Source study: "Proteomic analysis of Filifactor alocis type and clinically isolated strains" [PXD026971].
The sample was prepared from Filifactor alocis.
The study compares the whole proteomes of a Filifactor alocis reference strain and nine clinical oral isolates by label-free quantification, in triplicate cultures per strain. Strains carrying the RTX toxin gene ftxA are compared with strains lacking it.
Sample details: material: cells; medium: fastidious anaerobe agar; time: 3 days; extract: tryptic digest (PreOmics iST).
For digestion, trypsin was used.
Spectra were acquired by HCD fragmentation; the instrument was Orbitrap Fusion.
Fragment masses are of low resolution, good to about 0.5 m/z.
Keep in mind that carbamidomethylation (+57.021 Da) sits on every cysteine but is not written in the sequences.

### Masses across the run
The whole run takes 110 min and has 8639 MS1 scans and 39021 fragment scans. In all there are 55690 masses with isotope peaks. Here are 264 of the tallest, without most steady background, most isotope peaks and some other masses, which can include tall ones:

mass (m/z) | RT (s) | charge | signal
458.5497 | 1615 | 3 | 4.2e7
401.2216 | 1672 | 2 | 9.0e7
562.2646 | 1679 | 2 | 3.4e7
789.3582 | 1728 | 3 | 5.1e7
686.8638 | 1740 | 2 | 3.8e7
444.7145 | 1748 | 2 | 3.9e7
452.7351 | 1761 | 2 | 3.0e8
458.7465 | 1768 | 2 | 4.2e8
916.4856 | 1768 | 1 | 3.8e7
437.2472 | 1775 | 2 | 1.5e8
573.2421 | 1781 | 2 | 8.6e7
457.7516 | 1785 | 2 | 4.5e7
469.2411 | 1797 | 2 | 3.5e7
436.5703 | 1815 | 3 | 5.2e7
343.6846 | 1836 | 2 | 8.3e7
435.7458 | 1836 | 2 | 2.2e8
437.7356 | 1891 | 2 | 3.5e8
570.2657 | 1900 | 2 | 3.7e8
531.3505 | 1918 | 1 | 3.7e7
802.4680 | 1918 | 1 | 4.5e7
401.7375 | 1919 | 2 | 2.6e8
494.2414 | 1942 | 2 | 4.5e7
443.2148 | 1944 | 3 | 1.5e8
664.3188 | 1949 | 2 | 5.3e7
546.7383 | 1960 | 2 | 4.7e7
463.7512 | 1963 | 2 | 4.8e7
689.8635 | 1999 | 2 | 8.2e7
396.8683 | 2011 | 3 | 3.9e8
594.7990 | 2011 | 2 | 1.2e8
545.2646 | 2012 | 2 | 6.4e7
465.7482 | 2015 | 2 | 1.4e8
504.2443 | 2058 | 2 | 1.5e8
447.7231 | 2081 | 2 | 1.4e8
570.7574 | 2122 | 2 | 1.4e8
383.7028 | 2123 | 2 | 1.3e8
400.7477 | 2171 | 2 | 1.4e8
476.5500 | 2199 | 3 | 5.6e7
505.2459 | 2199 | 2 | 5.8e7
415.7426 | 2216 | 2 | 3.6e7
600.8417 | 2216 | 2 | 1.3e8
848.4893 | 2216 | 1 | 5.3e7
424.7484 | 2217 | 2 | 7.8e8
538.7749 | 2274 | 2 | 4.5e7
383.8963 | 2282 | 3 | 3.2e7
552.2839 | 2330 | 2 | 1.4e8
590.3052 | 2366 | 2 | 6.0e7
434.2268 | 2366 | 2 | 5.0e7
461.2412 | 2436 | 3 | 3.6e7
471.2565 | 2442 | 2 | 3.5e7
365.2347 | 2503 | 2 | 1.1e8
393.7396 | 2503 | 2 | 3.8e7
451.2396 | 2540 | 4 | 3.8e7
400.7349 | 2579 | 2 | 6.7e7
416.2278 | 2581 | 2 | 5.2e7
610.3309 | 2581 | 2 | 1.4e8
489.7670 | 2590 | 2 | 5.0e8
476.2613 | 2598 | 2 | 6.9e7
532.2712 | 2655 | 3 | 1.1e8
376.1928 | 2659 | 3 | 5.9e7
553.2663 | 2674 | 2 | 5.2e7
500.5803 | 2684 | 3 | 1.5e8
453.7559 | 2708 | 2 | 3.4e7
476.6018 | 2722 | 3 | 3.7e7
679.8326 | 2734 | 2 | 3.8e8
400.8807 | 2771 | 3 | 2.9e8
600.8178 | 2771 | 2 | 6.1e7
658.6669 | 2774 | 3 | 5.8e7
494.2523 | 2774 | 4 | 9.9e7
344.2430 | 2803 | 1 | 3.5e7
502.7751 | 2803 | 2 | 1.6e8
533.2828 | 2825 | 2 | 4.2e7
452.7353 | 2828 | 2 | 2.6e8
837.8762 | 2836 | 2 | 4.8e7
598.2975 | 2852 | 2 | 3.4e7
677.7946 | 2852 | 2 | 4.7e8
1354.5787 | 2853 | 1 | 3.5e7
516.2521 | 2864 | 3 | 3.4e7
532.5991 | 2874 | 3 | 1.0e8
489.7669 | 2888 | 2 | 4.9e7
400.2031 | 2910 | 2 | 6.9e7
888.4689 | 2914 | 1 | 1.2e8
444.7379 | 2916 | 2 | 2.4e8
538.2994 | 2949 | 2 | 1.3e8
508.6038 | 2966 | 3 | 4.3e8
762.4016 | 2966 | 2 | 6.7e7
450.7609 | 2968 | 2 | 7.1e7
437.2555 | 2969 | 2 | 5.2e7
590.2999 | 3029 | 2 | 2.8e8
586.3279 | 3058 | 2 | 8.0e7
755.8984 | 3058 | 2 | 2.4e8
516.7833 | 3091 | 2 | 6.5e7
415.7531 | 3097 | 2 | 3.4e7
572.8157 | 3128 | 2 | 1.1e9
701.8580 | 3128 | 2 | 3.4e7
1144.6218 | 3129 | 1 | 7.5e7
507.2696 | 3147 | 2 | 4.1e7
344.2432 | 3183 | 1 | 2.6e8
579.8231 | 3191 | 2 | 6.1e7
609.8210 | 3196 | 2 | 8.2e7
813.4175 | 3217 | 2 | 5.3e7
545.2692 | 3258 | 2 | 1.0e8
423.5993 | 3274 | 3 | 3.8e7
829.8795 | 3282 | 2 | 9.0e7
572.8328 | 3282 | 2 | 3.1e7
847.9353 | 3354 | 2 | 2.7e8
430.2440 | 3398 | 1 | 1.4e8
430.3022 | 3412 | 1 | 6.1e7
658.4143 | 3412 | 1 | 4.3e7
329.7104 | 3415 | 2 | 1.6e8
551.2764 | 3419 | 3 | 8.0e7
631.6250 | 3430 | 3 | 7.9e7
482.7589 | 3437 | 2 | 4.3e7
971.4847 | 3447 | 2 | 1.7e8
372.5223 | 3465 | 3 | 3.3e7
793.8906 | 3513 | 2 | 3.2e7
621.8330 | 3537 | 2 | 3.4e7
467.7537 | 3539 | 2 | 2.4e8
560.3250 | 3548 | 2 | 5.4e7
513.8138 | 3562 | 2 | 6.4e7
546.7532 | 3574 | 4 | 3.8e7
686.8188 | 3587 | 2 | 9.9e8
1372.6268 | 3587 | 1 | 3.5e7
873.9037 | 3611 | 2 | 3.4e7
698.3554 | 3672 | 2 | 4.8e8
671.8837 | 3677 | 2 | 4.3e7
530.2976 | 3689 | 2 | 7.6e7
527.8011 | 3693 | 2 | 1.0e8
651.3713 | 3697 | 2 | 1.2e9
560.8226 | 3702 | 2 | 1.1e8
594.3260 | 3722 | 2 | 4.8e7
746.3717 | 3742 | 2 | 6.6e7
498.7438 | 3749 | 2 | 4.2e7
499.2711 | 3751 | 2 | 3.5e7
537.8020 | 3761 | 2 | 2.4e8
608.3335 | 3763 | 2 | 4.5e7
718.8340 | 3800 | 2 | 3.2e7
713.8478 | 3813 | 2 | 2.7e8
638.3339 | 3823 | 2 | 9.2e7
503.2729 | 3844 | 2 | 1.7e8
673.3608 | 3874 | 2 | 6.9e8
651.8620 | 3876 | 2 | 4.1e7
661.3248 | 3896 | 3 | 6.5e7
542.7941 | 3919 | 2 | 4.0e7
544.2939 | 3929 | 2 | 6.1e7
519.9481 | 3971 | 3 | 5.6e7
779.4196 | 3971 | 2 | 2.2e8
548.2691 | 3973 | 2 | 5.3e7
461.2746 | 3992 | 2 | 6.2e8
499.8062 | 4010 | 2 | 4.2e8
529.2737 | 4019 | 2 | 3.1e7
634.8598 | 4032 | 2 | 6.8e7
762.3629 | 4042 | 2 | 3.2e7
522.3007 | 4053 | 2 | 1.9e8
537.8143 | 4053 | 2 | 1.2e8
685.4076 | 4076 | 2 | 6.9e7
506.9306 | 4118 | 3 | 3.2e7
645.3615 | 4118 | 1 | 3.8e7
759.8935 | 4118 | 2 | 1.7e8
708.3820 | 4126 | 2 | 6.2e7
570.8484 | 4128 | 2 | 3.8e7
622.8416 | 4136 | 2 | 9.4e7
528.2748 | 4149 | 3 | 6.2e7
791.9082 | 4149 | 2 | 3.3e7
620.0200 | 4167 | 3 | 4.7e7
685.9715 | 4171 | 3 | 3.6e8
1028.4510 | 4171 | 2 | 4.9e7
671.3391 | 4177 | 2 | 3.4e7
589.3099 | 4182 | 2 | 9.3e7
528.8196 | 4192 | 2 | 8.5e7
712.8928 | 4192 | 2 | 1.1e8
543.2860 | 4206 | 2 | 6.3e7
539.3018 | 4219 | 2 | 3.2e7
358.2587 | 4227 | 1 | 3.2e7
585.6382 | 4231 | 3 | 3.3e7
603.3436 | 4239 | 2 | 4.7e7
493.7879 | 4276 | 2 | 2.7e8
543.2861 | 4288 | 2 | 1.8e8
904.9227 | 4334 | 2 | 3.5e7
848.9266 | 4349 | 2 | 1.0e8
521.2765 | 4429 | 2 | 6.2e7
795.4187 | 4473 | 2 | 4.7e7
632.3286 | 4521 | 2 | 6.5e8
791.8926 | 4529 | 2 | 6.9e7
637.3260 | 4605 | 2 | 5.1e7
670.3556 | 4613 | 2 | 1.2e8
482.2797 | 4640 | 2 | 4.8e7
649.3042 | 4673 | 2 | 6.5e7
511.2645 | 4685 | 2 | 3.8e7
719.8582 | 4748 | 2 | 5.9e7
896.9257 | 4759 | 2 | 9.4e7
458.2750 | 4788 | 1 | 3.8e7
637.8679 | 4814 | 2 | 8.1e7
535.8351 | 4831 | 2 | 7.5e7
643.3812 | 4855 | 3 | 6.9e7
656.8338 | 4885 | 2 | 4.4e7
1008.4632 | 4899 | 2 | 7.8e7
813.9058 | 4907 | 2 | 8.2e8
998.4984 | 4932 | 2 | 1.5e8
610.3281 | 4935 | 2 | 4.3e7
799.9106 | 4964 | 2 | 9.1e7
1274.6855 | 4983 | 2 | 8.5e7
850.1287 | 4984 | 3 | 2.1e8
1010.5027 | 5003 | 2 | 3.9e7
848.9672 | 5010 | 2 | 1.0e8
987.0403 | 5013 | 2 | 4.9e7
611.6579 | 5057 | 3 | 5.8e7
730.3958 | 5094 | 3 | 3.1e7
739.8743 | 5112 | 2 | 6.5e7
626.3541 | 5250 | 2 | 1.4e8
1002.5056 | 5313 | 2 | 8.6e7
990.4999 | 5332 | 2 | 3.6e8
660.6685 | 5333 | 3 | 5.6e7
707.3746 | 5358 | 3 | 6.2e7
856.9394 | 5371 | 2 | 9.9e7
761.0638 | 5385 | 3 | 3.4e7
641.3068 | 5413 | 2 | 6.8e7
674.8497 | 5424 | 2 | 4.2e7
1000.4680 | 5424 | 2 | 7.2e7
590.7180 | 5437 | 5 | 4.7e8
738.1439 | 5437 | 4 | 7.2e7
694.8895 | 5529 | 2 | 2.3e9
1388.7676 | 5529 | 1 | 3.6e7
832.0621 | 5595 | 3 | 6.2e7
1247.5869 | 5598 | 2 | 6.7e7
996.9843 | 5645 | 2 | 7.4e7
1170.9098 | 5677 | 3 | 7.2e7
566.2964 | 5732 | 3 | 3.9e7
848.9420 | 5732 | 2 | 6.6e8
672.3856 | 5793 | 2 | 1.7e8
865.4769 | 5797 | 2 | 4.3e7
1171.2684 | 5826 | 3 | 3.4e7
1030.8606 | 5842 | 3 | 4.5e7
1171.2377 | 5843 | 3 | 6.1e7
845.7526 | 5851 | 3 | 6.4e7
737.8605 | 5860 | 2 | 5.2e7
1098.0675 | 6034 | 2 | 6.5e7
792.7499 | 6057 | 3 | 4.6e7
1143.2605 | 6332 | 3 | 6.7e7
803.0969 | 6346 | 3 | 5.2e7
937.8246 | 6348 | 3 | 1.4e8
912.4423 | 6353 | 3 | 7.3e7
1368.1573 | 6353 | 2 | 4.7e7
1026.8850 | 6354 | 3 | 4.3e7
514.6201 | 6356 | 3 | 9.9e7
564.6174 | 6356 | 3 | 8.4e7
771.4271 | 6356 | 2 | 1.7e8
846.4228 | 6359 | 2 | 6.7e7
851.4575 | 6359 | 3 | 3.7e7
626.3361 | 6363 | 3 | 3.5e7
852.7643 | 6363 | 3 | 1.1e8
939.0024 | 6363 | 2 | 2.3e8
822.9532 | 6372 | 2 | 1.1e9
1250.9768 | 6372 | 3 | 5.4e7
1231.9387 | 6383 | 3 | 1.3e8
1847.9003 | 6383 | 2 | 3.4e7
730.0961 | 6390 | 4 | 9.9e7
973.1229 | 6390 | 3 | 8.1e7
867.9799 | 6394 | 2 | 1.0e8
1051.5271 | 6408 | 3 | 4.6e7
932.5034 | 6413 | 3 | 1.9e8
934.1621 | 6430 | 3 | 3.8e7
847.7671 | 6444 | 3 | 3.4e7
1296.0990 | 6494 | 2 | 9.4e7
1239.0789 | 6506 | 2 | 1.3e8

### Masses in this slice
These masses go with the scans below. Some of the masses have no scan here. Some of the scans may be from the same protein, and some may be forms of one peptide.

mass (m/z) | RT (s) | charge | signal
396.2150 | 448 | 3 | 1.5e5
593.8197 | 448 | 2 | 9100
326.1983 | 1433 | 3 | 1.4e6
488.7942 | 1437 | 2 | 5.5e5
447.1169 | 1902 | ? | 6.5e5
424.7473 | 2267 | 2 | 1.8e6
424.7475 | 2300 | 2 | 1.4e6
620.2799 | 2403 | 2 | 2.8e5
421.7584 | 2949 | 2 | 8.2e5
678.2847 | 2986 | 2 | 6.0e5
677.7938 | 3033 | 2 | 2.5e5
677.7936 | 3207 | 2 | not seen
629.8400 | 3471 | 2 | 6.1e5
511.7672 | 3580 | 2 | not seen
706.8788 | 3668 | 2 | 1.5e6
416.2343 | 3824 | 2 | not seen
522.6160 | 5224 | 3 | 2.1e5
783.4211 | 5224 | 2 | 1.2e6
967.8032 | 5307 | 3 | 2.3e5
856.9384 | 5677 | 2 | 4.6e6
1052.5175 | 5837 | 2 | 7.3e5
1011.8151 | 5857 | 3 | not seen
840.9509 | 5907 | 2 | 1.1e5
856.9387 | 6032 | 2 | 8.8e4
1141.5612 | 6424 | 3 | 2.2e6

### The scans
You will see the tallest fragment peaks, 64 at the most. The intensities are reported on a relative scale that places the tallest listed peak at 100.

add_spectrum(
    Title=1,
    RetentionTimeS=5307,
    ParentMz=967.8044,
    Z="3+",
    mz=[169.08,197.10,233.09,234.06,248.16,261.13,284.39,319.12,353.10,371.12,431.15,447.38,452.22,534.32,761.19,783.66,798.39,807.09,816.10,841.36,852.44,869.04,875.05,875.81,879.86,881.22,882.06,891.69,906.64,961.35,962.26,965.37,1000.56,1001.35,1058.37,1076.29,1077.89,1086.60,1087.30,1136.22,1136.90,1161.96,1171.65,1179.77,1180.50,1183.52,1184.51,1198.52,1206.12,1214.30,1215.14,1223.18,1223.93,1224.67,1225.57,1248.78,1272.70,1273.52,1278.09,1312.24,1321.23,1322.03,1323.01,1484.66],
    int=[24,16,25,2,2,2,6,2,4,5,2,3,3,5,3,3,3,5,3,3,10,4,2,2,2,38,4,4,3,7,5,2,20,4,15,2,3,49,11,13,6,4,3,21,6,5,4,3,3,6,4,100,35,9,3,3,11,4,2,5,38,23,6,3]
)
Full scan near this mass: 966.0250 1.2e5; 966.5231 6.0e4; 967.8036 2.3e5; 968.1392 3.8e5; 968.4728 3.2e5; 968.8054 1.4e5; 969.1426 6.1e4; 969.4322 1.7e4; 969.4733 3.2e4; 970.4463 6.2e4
Leading candidate: FIPVSSVGDAFGLTRDYDYTYSQATK, 99%
Protein: Copper amine oxidase domain protein (HMPREF0389_01225, D6GSY8)
Assigned peaks:
y22^2: 1223.18
y19^2: 1086.60
y24^2: 1321.23
y24^3: 881.22
a2: 233.09
y21^2: 1179.77
y17^2: 1000.56
y18^2 or y9-H2O: 1058.37
y20^2: 1136.22
y23^2 or b13-H2O: 1272.70
y8: 961.35
y8 iso1: 962.26
y5: 534.32
y15^2: 891.69
y7: 798.39
y4: 447.38
y3: 319.12
y2: 248.16
b2: 261.13

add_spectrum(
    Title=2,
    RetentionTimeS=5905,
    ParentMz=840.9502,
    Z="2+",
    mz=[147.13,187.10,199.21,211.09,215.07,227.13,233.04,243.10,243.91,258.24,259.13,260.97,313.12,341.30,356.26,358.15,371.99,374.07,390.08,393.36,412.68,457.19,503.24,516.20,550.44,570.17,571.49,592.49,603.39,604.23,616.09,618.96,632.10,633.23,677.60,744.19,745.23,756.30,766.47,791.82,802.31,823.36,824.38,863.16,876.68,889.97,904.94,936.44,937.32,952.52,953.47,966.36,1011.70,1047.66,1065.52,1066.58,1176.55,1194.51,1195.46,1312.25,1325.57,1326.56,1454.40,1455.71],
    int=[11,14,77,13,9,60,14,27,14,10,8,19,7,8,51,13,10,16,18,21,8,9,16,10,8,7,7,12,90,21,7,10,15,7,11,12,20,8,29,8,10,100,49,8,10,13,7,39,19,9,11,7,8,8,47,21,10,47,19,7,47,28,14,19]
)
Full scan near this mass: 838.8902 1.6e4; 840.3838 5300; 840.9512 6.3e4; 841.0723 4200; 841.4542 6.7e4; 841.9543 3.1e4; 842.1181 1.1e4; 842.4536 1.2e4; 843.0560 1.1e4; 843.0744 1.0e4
Leading candidate: LLEMEEIGYPLFVK, 99%
Protein: D-alanine--D-alanine ligase (ddl, D6GSH4)
Assigned peaks:
y7: 823.36
y5: 603.39
a2: 199.21
b2: 227.13
b3: 356.26
y7 iso1: 824.38
y10: 1194.51
y9: 1065.52
y11: 1325.57
y8: 936.44
y6: 766.47
y11 iso1: 1326.56
y3: 393.36
y5 iso1: 604.23
y9 iso1: 1066.58
b6: 745.23
y8 iso1: 937.32
y10 iso1: 1195.46
y1: 147.13
y10-H2O: 1176.55
y7^2: 412.68
b5: 616.09

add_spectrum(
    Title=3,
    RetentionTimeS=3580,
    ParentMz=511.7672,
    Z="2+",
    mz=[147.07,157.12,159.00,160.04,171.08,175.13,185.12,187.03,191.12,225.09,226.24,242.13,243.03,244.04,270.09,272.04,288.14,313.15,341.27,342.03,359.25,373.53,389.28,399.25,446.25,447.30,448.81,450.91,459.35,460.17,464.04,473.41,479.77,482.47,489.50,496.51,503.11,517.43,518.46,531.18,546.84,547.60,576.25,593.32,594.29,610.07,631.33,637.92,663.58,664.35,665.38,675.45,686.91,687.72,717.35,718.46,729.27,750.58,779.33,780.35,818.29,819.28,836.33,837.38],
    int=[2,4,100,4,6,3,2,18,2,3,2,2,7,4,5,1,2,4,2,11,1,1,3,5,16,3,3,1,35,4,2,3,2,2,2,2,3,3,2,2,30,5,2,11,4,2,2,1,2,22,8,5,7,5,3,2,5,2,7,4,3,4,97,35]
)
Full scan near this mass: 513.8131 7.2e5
Leading candidate: SVGDAFGLTR, 99%
Protein: Copper amine oxidase domain protein (HMPREF0389_01225, D6GSY8)
Assigned peaks:
a2: 159.00
y8: 836.33
y8 iso1: 837.38
y9-H2O^2: 459.35
y6: 664.35
b2: 187.03
y4: 446.25
b4-NH3: 342.03
y5: 593.32
y6 iso1: 665.38
y7: 779.33
b8-H2O: 729.27
y5 iso1: 594.29
y8-NH3: 819.28
y7 iso1: 780.35
b3: 244.04
y1-H2O: 157.12
y1: 175.13
y4 iso1: 447.30
y8-H2O: 818.29
y3: 389.28
y5-NH3: 576.25

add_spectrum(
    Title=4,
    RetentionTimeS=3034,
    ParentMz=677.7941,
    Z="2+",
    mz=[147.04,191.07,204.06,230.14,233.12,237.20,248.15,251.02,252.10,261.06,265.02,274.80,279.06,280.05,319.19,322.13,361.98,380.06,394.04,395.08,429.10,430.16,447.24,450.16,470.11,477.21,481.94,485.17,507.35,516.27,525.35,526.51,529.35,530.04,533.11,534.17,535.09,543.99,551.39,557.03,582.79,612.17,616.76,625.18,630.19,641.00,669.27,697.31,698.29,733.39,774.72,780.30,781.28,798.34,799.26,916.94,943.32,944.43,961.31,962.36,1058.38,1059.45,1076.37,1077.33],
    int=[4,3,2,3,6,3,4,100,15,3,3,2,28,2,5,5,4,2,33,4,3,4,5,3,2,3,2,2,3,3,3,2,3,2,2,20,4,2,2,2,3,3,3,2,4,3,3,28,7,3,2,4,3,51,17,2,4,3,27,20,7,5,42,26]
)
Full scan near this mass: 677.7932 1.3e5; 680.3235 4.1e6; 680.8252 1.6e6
Compared with scan 1, the neutral mass is about 1546.82 Da lighter. Recurring here: scan 1's y2, y3, y4, y5, y7 and y8.
Leading candidate: DYDYTYSQATK, 99%
Protein: Copper amine oxidase domain protein (HMPREF0389_01225, D6GSY8)
Assigned peaks:
a2: 251.02
y7: 798.34
y9: 1076.37
b3: 394.04
y6: 697.31
b2: 279.06
y8: 961.31
y9 iso1: 1077.33
y8 iso1: 962.36
y5: 534.17
y7 iso1: 799.26
y6 iso1: 698.29
y9-H2O: 1058.38
y3: 319.19
y4: 447.24
y5 iso1: 535.09
a5: 630.19
y2: 248.15
y4-NH3: 430.16
b3 iso1: 395.08
y7-H2O: 780.30
y1: 147.04
y8-H2O: 943.32
y5-H2O: 516.27
b2-H2O: 261.06
y2-H2O: 230.14

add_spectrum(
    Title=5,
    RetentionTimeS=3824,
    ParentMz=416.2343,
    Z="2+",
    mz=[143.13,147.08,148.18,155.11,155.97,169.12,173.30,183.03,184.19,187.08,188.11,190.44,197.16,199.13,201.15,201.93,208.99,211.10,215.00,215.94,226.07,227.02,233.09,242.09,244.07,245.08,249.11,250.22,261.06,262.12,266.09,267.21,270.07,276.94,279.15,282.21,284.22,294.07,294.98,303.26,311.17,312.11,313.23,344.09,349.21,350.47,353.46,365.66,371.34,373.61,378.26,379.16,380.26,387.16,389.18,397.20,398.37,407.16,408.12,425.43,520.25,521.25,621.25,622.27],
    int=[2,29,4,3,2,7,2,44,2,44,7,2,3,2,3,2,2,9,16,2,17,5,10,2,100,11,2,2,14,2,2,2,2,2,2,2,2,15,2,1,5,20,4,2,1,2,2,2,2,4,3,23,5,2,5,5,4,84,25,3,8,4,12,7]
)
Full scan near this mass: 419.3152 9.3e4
Leading candidate: (-17.03)-QVTIYPK, 99%
Protein: Copper amine oxidase domain protein (HMPREF0389_01225, D6GSY8)
Assigned peaks:
y2: 244.07
a2: 183.03
y1: 147.08
b3: 312.11
y2-H2O: 226.07
b3-H2O: 294.07
y4^2: 261.06
y5: 621.25
b2: 211.10
y4: 520.25
a4: 397.20
y5^2: 311.17
y3-H2O: 389.18

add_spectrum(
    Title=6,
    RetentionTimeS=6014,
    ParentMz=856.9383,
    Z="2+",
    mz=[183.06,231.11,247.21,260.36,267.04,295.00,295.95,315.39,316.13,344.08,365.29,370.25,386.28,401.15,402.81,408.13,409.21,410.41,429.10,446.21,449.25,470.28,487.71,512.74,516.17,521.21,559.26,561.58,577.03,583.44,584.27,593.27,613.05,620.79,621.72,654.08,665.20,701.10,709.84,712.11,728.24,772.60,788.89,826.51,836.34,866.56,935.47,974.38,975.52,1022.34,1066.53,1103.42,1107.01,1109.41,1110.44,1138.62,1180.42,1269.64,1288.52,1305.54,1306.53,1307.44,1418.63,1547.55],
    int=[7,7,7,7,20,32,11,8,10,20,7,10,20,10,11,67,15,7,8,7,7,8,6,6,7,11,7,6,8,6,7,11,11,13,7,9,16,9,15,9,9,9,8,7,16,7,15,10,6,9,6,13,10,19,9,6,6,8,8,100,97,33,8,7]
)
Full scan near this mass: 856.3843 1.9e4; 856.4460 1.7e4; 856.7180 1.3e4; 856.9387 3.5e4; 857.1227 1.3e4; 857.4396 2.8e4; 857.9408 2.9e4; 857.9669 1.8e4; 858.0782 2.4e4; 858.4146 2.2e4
Against scan 3, this peptide measures about 690.34 Da heavier. Recurring here: that scan's y4, y5 and y8.
Leading candidate: M(+15.99)FIPVSSVGDAFGLTR, 99%
Protein: Copper amine oxidase domain protein (HMPREF0389_01225, D6GSY8)
Assigned peaks:
y13: 1305.54
y13 iso1: 1306.53
b3: 408.13
b2: 295.00
a2: 267.04
y11: 1109.41
y8: 836.34
y9: 935.47
y14^2: 709.84
b3 iso1: 409.21
y5: 593.27
y10: 1022.34
y11 iso1: 1110.44
y13-NH3: 1288.52
y14: 1418.63
y4-NH3: 429.10
y4: 446.21

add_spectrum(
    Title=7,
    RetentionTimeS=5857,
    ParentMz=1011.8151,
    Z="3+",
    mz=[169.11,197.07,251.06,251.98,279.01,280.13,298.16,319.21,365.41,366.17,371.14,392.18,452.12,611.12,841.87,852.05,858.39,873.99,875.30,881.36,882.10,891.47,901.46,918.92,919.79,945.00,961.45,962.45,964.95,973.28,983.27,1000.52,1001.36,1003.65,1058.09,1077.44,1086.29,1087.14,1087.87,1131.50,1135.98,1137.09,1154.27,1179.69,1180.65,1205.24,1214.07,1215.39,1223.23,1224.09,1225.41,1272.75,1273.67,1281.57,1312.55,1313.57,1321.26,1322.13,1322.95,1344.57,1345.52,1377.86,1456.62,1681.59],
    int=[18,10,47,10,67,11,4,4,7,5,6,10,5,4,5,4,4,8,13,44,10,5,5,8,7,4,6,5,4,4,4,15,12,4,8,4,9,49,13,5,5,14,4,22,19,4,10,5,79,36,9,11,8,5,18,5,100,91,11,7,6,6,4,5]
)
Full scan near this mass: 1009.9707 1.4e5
Leading candidate: MFIPVSSVGDAFGLTRDYDYTYSQATK picked at isotope +1, 90%
Protein: Copper amine oxidase domain protein (HMPREF0389_01225, D6GSY8)
Assigned peaks:
y24^2: 1321.26
y22^2: 1223.23
b2: 279.01
a2: 251.06
y24^3: 881.36
y21^2: 1179.69
y24-H2O^2 or y24-NH3^2: 1312.55
y17^2: 1000.52
y24-H2O^3: 875.30
y23^2: 1272.75
b3: 392.18
y22-H2O^2: 1214.07
y19^2 or b11-H2O: 1086.29
y25^3: 918.92
y18^2: 1058.09
y8: 961.45
y25^2: 1377.86
y20^2: 1135.98
y15^2: 891.47
y16^2: 964.95
y3: 319.21

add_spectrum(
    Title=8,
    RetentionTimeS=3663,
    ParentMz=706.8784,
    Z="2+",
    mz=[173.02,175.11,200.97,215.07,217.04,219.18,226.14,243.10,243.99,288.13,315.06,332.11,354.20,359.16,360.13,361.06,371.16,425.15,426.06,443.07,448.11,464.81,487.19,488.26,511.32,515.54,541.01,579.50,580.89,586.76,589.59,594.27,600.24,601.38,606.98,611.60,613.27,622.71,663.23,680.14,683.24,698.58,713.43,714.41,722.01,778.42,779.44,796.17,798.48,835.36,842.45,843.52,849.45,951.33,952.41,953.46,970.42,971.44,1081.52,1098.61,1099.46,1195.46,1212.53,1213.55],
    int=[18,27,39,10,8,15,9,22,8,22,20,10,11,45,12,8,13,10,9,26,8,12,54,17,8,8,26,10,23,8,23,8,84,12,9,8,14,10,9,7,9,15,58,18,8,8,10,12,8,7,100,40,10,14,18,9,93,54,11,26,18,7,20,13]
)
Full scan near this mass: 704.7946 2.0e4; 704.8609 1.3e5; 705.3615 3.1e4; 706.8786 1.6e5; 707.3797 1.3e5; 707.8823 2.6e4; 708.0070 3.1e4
Leading candidate: AENQQELLQAIR, 99%
Protein: D-alanine--D-alanine ligase (ddl, D6GSH4)
Assigned peaks:
y7: 842.45
y8: 970.42
y5: 600.24
y6: 713.43
y4: 487.19
y8 iso1: 971.44
y3: 359.16
y7 iso1: 843.52
b2: 200.97
y1: 175.11
y9: 1098.61
b4: 443.07
y2: 288.13
b3: 315.06
y10: 1212.53
y6 iso1: 714.41
a2: 173.02
y9 iso1: 1099.46
y4 iso1: 488.26
y10 iso1: 1213.55
y5 iso1: 601.38
y3 iso1: 360.13
y9-NH3: 1081.52
b4-H2O: 425.15
y10^2: 606.98
b6-NH3: 683.24
y10-NH3: 1195.46

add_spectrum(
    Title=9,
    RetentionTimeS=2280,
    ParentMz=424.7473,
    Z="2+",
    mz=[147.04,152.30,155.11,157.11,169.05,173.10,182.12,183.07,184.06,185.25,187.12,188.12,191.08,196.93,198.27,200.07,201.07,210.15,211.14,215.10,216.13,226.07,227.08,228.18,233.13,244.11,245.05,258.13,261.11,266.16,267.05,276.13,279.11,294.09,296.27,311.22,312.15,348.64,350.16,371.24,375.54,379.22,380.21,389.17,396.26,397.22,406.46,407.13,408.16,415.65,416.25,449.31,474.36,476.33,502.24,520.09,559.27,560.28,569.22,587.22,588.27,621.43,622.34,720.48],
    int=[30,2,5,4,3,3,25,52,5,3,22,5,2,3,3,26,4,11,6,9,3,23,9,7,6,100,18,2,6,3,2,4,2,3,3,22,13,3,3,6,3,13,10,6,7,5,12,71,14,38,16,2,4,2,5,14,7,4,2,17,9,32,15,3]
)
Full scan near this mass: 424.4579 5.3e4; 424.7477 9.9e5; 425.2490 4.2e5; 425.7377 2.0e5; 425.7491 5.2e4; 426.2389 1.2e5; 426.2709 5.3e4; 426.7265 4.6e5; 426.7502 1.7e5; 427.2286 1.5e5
Against scan 5, the neutral mass is about 17.03 Da heavier. Recurring here: scan 5's y1, y2 and y5.
Leading candidate: QVTIYPK, 99%
Protein: Copper amine oxidase domain protein (HMPREF0389_01225, D6GSY8)
Assigned peaks:
y2: 244.11
y3: 407.13
parent-H2O^2: 415.65
y5: 621.43
y1: 147.04
a2: 200.07
y2-H2O: 226.07
y5^2 or b3-H2O: 311.22
b5-H2O: 587.22
y5 iso1: 622.34
y3 iso1: 408.16
b2-H2O: 210.15
y3-H2O: 389.17
y4-H2O: 502.24

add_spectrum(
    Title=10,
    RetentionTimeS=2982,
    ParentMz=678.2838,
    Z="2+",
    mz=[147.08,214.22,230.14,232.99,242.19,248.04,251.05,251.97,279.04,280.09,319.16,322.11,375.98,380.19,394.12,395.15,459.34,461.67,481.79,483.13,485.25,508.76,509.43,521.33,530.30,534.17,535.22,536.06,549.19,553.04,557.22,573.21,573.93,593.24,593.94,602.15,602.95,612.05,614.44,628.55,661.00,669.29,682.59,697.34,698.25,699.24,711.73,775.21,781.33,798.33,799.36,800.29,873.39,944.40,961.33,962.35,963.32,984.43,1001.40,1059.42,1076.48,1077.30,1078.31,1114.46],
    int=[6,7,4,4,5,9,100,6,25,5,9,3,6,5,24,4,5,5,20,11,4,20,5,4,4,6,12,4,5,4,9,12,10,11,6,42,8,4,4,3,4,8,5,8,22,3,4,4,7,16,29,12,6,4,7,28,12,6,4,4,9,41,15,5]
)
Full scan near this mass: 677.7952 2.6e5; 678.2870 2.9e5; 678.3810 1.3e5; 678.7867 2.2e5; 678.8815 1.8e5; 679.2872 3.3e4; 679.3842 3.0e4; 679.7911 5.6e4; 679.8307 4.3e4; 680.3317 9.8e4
Relative to scan 4, the neutral mass is about 0.98 Da heavier. Shared peaks include that scan's b2, b3, y1, y2 and y3.
Leading candidate: DYDYTYSQ(+0.98)ATK, 95%
Protein: Copper amine oxidase domain protein (HMPREF0389_01225, D6GSY8)
Assigned peaks:
a2: 251.05
y9: 1077.30
y7: 799.36
y8: 962.35
b2: 279.04
b3: 394.12
y6: 698.25
y8^2: 481.79
y9 iso1: 1078.31
y5: 535.22
y8 iso1: 963.32
y7 iso1: 800.29
y3: 319.16
b4: 557.22
y2: 248.04
parent-H2O^2: 669.29
y7-H2O: 781.33
y1: 147.08
b3-H2O: 375.98
y2-H2O: 230.14
y8-H2O: 944.40
b3 iso1: 395.15
y9-H2O: 1059.42
y5 iso1: 536.06
y6 iso1: 699.24

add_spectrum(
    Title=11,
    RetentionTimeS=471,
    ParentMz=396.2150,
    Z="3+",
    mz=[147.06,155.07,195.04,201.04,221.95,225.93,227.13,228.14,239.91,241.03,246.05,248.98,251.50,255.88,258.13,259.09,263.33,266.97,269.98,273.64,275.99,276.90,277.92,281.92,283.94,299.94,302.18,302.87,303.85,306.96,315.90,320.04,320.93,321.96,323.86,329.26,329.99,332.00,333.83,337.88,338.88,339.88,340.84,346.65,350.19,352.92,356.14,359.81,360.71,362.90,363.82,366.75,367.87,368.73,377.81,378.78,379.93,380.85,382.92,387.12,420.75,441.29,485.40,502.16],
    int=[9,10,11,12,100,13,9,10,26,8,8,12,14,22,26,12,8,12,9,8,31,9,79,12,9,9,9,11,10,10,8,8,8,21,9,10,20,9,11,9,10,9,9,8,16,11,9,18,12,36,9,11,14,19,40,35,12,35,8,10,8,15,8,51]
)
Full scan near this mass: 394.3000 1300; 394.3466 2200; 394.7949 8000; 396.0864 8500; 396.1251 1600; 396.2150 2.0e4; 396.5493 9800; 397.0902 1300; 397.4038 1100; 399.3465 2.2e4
Leading candidate: KAEEVKPEEK, 90%
Protein: Copper amine oxidase domain protein (HMPREF0389_01225, D6GSY8)
Assigned peaks:
y4: 502.16
y2: 275.99
b3: 329.26
y1: 147.06
y5^2: 315.90
b7-H2O^2: 382.92
y7-H2O^2: 420.75

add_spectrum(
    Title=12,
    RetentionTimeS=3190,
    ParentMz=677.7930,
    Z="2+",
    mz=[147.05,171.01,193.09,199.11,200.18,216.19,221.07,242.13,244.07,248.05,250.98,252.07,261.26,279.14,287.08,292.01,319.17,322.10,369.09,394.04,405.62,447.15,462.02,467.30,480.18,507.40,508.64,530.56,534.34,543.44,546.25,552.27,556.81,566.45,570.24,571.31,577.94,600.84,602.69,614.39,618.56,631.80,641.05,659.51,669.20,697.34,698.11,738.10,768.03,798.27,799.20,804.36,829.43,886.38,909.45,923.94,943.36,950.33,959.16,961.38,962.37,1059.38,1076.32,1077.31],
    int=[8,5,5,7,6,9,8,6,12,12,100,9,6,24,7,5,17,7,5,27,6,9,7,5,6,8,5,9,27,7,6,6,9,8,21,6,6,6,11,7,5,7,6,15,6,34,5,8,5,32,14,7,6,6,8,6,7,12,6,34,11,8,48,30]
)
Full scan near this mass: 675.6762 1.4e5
Same precursor as scan 4, but 3 min later. The peaks in common include scan 4's y2, y3, y4, y5, y6, y7, y8 and y9.
Leading candidate: DYDYTYSQATK, 99%
Protein: Copper amine oxidase domain protein (HMPREF0389_01225, D6GSY8)
Assigned peaks:
a2: 250.98
y9: 1076.32
y8: 961.38
y6: 697.34
y7: 798.27
y9 iso1: 1077.31
b3: 394.04
y5: 534.34
b2: 279.14
y3: 319.17
y7 iso1: 799.20
y2: 248.05
y8 iso1: 962.37
y4: 447.15
y1: 147.05
y9-NH3: 1059.38
y8-H2O: 943.36

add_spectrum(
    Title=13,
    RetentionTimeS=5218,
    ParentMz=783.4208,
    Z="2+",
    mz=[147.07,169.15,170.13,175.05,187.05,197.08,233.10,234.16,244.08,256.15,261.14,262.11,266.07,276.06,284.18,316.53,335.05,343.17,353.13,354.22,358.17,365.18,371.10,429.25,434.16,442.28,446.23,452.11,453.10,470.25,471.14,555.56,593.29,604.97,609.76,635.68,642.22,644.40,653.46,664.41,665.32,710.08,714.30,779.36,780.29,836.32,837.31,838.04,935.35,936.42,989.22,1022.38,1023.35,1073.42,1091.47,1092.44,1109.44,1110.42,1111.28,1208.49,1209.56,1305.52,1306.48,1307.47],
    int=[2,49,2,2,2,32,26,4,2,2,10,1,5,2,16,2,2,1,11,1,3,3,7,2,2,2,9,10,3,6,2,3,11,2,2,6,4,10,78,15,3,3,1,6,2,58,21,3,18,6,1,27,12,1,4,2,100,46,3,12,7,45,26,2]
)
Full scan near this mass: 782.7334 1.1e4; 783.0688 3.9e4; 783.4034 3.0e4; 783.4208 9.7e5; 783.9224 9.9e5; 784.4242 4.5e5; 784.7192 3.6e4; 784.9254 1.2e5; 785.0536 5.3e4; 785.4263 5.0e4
Against scan 3, this peptide measures about 543.31 Da heavier. The peaks in common include that scan's y1, y4, y5, y6, y7 and y8.
Leading candidate: FIPVSSVGDAFGLTR, 99%
Protein: Copper amine oxidase domain protein (HMPREF0389_01225, D6GSY8)
Assigned peaks:
y11: 1109.44
y13^2: 653.46
y8: 836.32
y11 iso1: 1110.42
y13: 1305.52
y10: 1022.38
a2: 233.10
y13 iso1: 1306.48
y8 iso1: 837.31
y9: 935.35
y6: 664.41
y12: 1208.49
y10 iso1: 1023.35
y5: 593.29
b2: 261.14
y13-H2O^2: 644.40
y4: 446.23
y3-H2O: 371.10
y12 iso1: 1209.56
y7: 779.36
y9 iso1: 936.42
y11-H2O: 1091.47
b3: 358.17
y6 iso1: 665.32
y1: 175.05
y7 iso1: 780.29
b2-NH3: 244.08
y2: 276.06

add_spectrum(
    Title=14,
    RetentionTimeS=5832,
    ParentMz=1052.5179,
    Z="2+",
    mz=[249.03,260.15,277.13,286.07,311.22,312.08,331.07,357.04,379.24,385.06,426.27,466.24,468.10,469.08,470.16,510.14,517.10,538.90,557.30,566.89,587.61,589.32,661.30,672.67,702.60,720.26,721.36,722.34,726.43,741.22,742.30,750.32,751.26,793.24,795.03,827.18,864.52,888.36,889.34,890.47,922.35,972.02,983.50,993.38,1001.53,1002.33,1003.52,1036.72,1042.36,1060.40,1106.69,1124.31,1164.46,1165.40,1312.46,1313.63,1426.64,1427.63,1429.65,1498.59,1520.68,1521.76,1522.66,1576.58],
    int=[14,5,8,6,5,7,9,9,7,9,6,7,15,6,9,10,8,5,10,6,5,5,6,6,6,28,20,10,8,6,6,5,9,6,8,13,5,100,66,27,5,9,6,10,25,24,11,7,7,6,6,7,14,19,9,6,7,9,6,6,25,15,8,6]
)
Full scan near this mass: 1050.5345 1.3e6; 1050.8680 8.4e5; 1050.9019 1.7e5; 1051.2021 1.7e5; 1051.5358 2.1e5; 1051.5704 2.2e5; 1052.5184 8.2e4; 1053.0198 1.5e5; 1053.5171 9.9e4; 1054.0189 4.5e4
Leading candidate: YLTNDADFYIPAPISFEK, 99%
Protein: D-alanine--D-alanine ligase (ddl, D6GSH4)
Assigned peaks:
y8: 888.36
y8 iso1: 889.34
y6: 720.26
y9: 1001.53
a2: 249.03
y10: 1164.46
y4: 510.14
b2: 277.13
y12: 1426.64
b7: 793.24
y9-H2O: 983.50
b14-H2O: 1576.58
b6-NH3: 661.30
b8-H2O: 922.35

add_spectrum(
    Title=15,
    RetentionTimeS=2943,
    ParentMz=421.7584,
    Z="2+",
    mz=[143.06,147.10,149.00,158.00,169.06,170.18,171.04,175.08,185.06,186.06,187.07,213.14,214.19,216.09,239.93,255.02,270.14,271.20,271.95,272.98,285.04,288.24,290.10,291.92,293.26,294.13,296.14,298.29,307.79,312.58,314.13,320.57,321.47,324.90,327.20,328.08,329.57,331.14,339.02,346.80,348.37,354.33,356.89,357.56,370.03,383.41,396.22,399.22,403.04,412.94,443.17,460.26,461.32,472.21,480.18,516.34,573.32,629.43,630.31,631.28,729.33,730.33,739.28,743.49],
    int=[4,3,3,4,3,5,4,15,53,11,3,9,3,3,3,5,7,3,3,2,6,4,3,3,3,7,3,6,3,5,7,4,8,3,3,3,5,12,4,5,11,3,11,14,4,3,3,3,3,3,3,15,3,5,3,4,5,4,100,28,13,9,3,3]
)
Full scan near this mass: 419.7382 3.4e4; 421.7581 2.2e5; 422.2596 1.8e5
Leading candidate: LVGIEGVR, 95%
Protein: D-alanine--D-alanine ligase (ddl, D6GSH4)
Assigned peaks:
y6: 630.31
a2: 185.06
y6 iso1: 631.28
y4: 460.26
y1: 175.08
y7: 729.33
y3: 331.14
b2: 213.14
b3: 270.14
y3-NH3: 314.13
y5: 573.32
y4-NH3: 443.17
y4 iso1: 461.32

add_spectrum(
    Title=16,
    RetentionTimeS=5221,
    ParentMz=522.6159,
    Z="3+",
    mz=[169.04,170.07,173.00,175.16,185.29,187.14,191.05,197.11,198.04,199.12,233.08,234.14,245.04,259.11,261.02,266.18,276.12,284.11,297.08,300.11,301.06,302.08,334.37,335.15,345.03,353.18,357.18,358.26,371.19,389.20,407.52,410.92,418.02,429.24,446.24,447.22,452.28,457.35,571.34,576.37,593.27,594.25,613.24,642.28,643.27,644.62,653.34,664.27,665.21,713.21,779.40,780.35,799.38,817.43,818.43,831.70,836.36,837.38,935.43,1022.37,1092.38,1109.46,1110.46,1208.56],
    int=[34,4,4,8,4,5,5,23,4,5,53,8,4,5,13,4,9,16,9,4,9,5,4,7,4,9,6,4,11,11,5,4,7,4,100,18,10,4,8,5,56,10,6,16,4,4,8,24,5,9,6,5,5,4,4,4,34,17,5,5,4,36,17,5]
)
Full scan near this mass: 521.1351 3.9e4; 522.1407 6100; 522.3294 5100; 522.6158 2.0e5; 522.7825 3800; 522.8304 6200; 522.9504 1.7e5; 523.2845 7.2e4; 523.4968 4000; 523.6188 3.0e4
The same neutral mass as scan 13, in a different charge state and at about the same time. Recurring here: that scan's y6, y7, y8, y9, y10, y11, y12 and y13^2.
Leading candidate: FIPVSSVGDAFGLTR, 99%
Protein: Copper amine oxidase domain protein (HMPREF0389_01225, D6GSY8)
Assigned peaks:
y4: 446.24
y5: 593.27
a2: 233.08
y11: 1109.46
y8: 836.36
y6: 664.27
y4 iso1: 447.22
y11 iso1: 1110.46
y8 iso1: 837.38
b2: 261.02
y3: 389.20
y3-H2O: 371.19
y5 iso1: 594.25
y5^2: 297.08
y2: 276.12
y1: 175.16
y13^2: 653.34
y7: 779.40
b6-H2O: 613.24
y6 iso1: 665.21
y9: 935.43
y12: 1208.56
y2-NH3: 259.11
y10: 1022.37
b4: 457.35

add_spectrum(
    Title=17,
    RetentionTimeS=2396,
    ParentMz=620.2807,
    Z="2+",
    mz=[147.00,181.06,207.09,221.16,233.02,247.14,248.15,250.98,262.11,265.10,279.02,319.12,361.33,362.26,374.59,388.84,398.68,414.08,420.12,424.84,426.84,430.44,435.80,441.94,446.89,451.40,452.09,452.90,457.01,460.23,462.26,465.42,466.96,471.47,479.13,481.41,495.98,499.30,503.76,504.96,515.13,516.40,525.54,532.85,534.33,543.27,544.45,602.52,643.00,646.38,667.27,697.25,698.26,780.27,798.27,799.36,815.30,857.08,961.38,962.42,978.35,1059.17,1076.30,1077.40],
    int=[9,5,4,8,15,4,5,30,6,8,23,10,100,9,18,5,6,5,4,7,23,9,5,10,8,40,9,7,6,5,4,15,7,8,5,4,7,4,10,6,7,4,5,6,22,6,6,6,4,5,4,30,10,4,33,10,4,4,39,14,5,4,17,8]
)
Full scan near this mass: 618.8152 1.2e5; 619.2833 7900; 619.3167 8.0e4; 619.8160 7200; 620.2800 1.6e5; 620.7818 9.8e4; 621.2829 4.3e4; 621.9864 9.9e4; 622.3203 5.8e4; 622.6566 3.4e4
Relative to scan 12, this peptide measures about 115.02 Da lighter. The peaks in common include that scan's y1, y2, y3, y5, y6, y7 and y8. Shifted by that mass: that scan's b3 to 279.02 (b2 here).
Leading candidate: YDYTYSQATK, 99%
Protein: Copper amine oxidase domain protein (HMPREF0389_01225, D6GSY8)
Assigned peaks:
y8: 961.38
y7: 798.27
y6: 697.25
a2: 250.98
b2: 279.02
y5: 534.33
y9 or b9-NH3: 1076.30
y8 iso1: 962.42
y7 iso1: 799.36
b3: 441.94
y6 iso1: 698.26
y3: 319.12
y1: 147.00
a4: 515.13
y2: 248.15
a3: 414.08
y7-H2O: 780.27

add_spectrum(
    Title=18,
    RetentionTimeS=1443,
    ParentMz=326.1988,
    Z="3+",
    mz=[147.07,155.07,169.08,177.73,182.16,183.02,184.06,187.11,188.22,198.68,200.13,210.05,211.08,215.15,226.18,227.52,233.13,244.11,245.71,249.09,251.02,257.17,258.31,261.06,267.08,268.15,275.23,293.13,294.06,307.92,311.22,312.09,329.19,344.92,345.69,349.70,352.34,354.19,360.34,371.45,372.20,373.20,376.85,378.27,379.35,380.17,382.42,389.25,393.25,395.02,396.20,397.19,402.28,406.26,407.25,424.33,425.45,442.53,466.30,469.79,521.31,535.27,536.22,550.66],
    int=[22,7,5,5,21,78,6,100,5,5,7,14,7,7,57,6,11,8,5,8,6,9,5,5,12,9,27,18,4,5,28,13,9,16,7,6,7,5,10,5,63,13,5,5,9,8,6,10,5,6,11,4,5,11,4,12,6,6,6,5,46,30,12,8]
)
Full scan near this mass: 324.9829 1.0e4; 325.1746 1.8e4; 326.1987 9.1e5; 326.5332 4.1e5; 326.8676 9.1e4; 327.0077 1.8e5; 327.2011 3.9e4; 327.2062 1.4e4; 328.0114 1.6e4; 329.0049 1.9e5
Against scan 9, the neutral mass is about 128.09 Da heavier. Shared peaks include scan 9's y1. Shifted by that mass: that scan's y2 to 372.20 (y3 here), y3 to 535.27 (y4 here).
Leading candidate: QVTIYPKK, 99%
Protein: Copper amine oxidase domain protein (HMPREF0389_01225, D6GSY8)
Assigned peaks:
y3: 372.20
y4: 535.27
b3-H2O: 311.22
y2: 275.23
y1: 147.07
b2-H2O: 210.05
y3 iso1: 373.20
y4 iso1: 536.22
y2-H2O: 257.17
b3: 329.19
a2: 200.13

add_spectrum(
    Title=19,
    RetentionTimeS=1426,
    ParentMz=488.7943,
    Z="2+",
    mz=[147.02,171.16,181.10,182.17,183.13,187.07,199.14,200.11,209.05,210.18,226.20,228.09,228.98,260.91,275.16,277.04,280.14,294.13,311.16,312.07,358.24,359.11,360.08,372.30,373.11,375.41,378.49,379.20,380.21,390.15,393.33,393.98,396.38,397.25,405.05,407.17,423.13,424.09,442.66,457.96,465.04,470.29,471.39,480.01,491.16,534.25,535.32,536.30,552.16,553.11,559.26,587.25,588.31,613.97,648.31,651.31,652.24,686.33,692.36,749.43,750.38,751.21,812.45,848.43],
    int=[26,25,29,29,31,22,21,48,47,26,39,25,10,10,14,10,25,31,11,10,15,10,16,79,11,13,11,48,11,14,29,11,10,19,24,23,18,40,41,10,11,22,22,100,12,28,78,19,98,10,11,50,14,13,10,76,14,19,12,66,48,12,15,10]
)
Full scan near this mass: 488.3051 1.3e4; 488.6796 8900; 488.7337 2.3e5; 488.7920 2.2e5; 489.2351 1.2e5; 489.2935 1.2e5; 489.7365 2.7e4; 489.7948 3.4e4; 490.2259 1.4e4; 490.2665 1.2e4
The same neutral mass as scan 18, at another charge and at about the same time. Recurring here: that scan's y1, y2, y3 and y4.
Leading candidate: QVTIYPKK, 99%
Protein: Copper amine oxidase domain protein (HMPREF0389_01225, D6GSY8)
Assigned peaks:
parent-H2O^2: 480.01
y3: 372.30
y4: 535.32
y6: 749.43
a2: 200.11
y1: 147.02
b2: 228.09
y4 iso1: 536.30
b7-H2O: 812.45
y2: 275.16
y6^2: 375.41
b3-H2O: 311.16
y3 iso1: 373.11
y5: 648.31
y7: 848.43

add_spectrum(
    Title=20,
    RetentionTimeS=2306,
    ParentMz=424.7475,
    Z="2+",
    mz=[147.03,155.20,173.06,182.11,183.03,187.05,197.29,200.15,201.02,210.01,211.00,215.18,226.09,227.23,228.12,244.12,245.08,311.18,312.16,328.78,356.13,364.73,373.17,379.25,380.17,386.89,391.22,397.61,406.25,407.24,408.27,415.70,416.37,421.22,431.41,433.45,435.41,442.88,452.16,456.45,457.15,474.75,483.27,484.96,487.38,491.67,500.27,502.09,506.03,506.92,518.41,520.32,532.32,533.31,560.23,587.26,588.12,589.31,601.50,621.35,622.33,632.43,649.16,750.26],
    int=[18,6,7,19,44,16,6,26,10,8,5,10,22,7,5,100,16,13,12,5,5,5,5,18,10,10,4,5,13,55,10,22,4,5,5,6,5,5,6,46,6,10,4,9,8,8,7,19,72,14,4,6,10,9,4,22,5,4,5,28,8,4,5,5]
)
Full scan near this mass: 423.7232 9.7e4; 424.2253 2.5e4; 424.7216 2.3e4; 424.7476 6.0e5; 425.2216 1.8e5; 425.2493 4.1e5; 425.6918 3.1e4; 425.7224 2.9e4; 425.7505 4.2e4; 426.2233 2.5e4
The same precursor as scan 9 and at about the same time. Shared peaks include scan 9's y1, y2, y3 and y5.
Leading candidate: QVTIYPK, 99%
Protein: Copper amine oxidase domain protein (HMPREF0389_01225, D6GSY8)
Assigned peaks:
y2: 244.12
y3: 407.24
y5: 621.35
a2: 200.15
y2-H2O: 226.09
parent-H2O^2: 415.70
b5-H2O: 587.26
y1: 147.03
b3-H2O or y5^2: 311.18
y3 iso1: 408.27
b2-H2O: 210.01
y5 iso1: 622.33
y4: 520.32
b5-H2O iso1: 588.12

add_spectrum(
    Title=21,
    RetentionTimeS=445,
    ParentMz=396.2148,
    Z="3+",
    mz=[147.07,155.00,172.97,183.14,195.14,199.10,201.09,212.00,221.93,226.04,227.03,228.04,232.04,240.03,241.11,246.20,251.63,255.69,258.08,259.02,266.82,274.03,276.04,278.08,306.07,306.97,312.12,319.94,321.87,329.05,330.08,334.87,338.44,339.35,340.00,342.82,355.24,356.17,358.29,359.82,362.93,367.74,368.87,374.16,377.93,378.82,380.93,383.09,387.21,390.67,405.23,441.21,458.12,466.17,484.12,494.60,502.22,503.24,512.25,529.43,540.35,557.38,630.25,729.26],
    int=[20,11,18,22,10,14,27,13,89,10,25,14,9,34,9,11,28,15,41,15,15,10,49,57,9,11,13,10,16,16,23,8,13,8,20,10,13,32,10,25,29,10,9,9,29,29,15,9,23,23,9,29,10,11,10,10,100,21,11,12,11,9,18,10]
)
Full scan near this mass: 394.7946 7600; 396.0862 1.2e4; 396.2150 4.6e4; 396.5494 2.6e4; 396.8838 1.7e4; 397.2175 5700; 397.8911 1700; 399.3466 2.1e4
Same precursor as scan 11 and at about the same time. Recurring here: scan 11's b3, y1, y2 and y4.
Leading candidate: KAEEVKPEEK, 99%
Protein: Copper amine oxidase domain protein (HMPREF0389_01225, D6GSY8)
Assigned peaks:
y4: 502.22
y2: 276.04
y4 iso1: 503.24
y1: 147.07
y5: 630.25
b3: 329.05
b4: 458.12
y6: 729.26
y3: 405.23
b5: 557.38

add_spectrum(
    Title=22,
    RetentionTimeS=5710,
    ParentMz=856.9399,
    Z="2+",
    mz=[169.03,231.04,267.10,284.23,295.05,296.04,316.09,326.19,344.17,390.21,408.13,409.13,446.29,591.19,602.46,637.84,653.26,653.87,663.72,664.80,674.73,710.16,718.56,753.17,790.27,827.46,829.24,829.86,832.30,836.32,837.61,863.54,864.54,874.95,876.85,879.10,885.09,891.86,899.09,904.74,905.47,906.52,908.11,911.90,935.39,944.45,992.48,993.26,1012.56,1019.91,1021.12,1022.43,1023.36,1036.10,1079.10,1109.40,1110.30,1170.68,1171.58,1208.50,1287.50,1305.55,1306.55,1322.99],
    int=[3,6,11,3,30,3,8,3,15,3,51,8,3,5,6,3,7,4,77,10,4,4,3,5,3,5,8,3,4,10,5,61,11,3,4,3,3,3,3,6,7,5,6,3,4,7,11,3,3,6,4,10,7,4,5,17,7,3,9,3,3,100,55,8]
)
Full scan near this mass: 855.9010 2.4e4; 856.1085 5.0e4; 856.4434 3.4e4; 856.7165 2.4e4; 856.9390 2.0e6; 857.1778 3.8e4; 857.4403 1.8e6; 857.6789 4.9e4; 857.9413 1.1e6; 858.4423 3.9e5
The same precursor as scan 6, but 5 min earlier. Shared peaks include that scan's b2, b3, y4, y8, y9, y10, y11 and y13.
Leading candidate: M(+15.99)FIPVSSVGDAFGLTR, 99%
Protein: Copper amine oxidase domain protein (HMPREF0389_01225, D6GSY8)
Assigned peaks:
y13: 1305.55
y13 iso1: 1306.55
b3: 408.13
b2: 295.05
y11: 1109.40
a2: 267.10
y8: 836.32
y10: 1022.43
b3 iso1: 409.13
y11 iso1: 1110.30
y10 iso1: 1023.36
y13^2: 653.26
y9: 935.39
y12: 1208.50
b3-H2O: 390.21
y13-H2O: 1287.50
y4: 446.29

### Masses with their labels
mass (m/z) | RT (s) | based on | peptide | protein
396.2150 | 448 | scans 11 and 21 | KAEEVKPEEK | Copper amine oxidase domain protein (D6GSY8)
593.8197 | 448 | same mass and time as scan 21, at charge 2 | KAEEVKPEEK | Copper amine oxidase domain protein (D6GSY8)
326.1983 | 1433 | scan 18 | QVTIYPKK | Copper amine oxidase domain protein (D6GSY8)
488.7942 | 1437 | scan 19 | QVTIYPKK | Copper amine oxidase domain protein (D6GSY8)
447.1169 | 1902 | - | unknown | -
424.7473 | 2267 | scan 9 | QVTIYPK | Copper amine oxidase domain protein (D6GSY8)
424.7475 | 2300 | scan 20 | QVTIYPK | Copper amine oxidase domain protein (D6GSY8)
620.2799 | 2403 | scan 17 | YDYTYSQATK | Copper amine oxidase domain protein (D6GSY8)
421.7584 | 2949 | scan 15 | LVGIEGVR | ddl
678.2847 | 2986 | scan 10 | DYDYTYSQ(+0.98)ATK | Copper amine oxidase domain protein (D6GSY8)
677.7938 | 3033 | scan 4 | DYDYTYSQATK | Copper amine oxidase domain protein (D6GSY8)
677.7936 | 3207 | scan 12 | DYDYTYSQATK | Copper amine oxidase domain protein (D6GSY8)
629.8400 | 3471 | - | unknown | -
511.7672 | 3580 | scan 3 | SVGDAFGLTR | Copper amine oxidase domain protein (D6GSY8)
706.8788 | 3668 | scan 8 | AENQQELLQAIR | ddl
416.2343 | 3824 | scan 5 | (-17.03)-QVTIYPK | Copper amine oxidase domain protein (D6GSY8)
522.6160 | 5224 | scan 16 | FIPVSSVGDAFGLTR | Copper amine oxidase domain protein (D6GSY8)
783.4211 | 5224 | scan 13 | FIPVSSVGDAFGLTR | Copper amine oxidase domain protein (D6GSY8)
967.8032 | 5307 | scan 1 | FIPVSSVGDAFGLTRDYDYTYSQATK | Copper amine oxidase domain protein (D6GSY8)
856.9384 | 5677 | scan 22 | M(+15.99)FIPVSSVGDAFGLTR | Copper amine oxidase domain protein (D6GSY8)
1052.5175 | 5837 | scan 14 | YLTNDADFYIPAPISFEK | ddl
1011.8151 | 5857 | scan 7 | MFIPVSSVGDAFGLTRDYDYTYSQATK picked at isotope +1 | Copper amine oxidase domain protein (D6GSY8)
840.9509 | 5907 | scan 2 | LLEMEEIGYPLFVK | ddl
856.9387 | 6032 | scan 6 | M(+15.99)FIPVSSVGDAFGLTR | Copper amine oxidase domain protein (D6GSY8)
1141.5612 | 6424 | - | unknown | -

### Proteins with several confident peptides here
- Scans 1, 3, 4, 5, 6, 7, 9, 10, 11, 12, 13, 16, 17, 18, 19, 20, 21 and 22: 10 peptides of Copper amine oxidase domain protein (HMPREF0389_01225, D6GSY8). These scans cover residues 674-708 and 717-726 of its 732 residues.
- Scans 2, 8, 14 and 15: 4 peptides of D-alanine--D-alanine ligase (ddl, D6GSH4). These scans cover residues 142-149, 166-179, 192-203 and 255-272 of its 353 residues.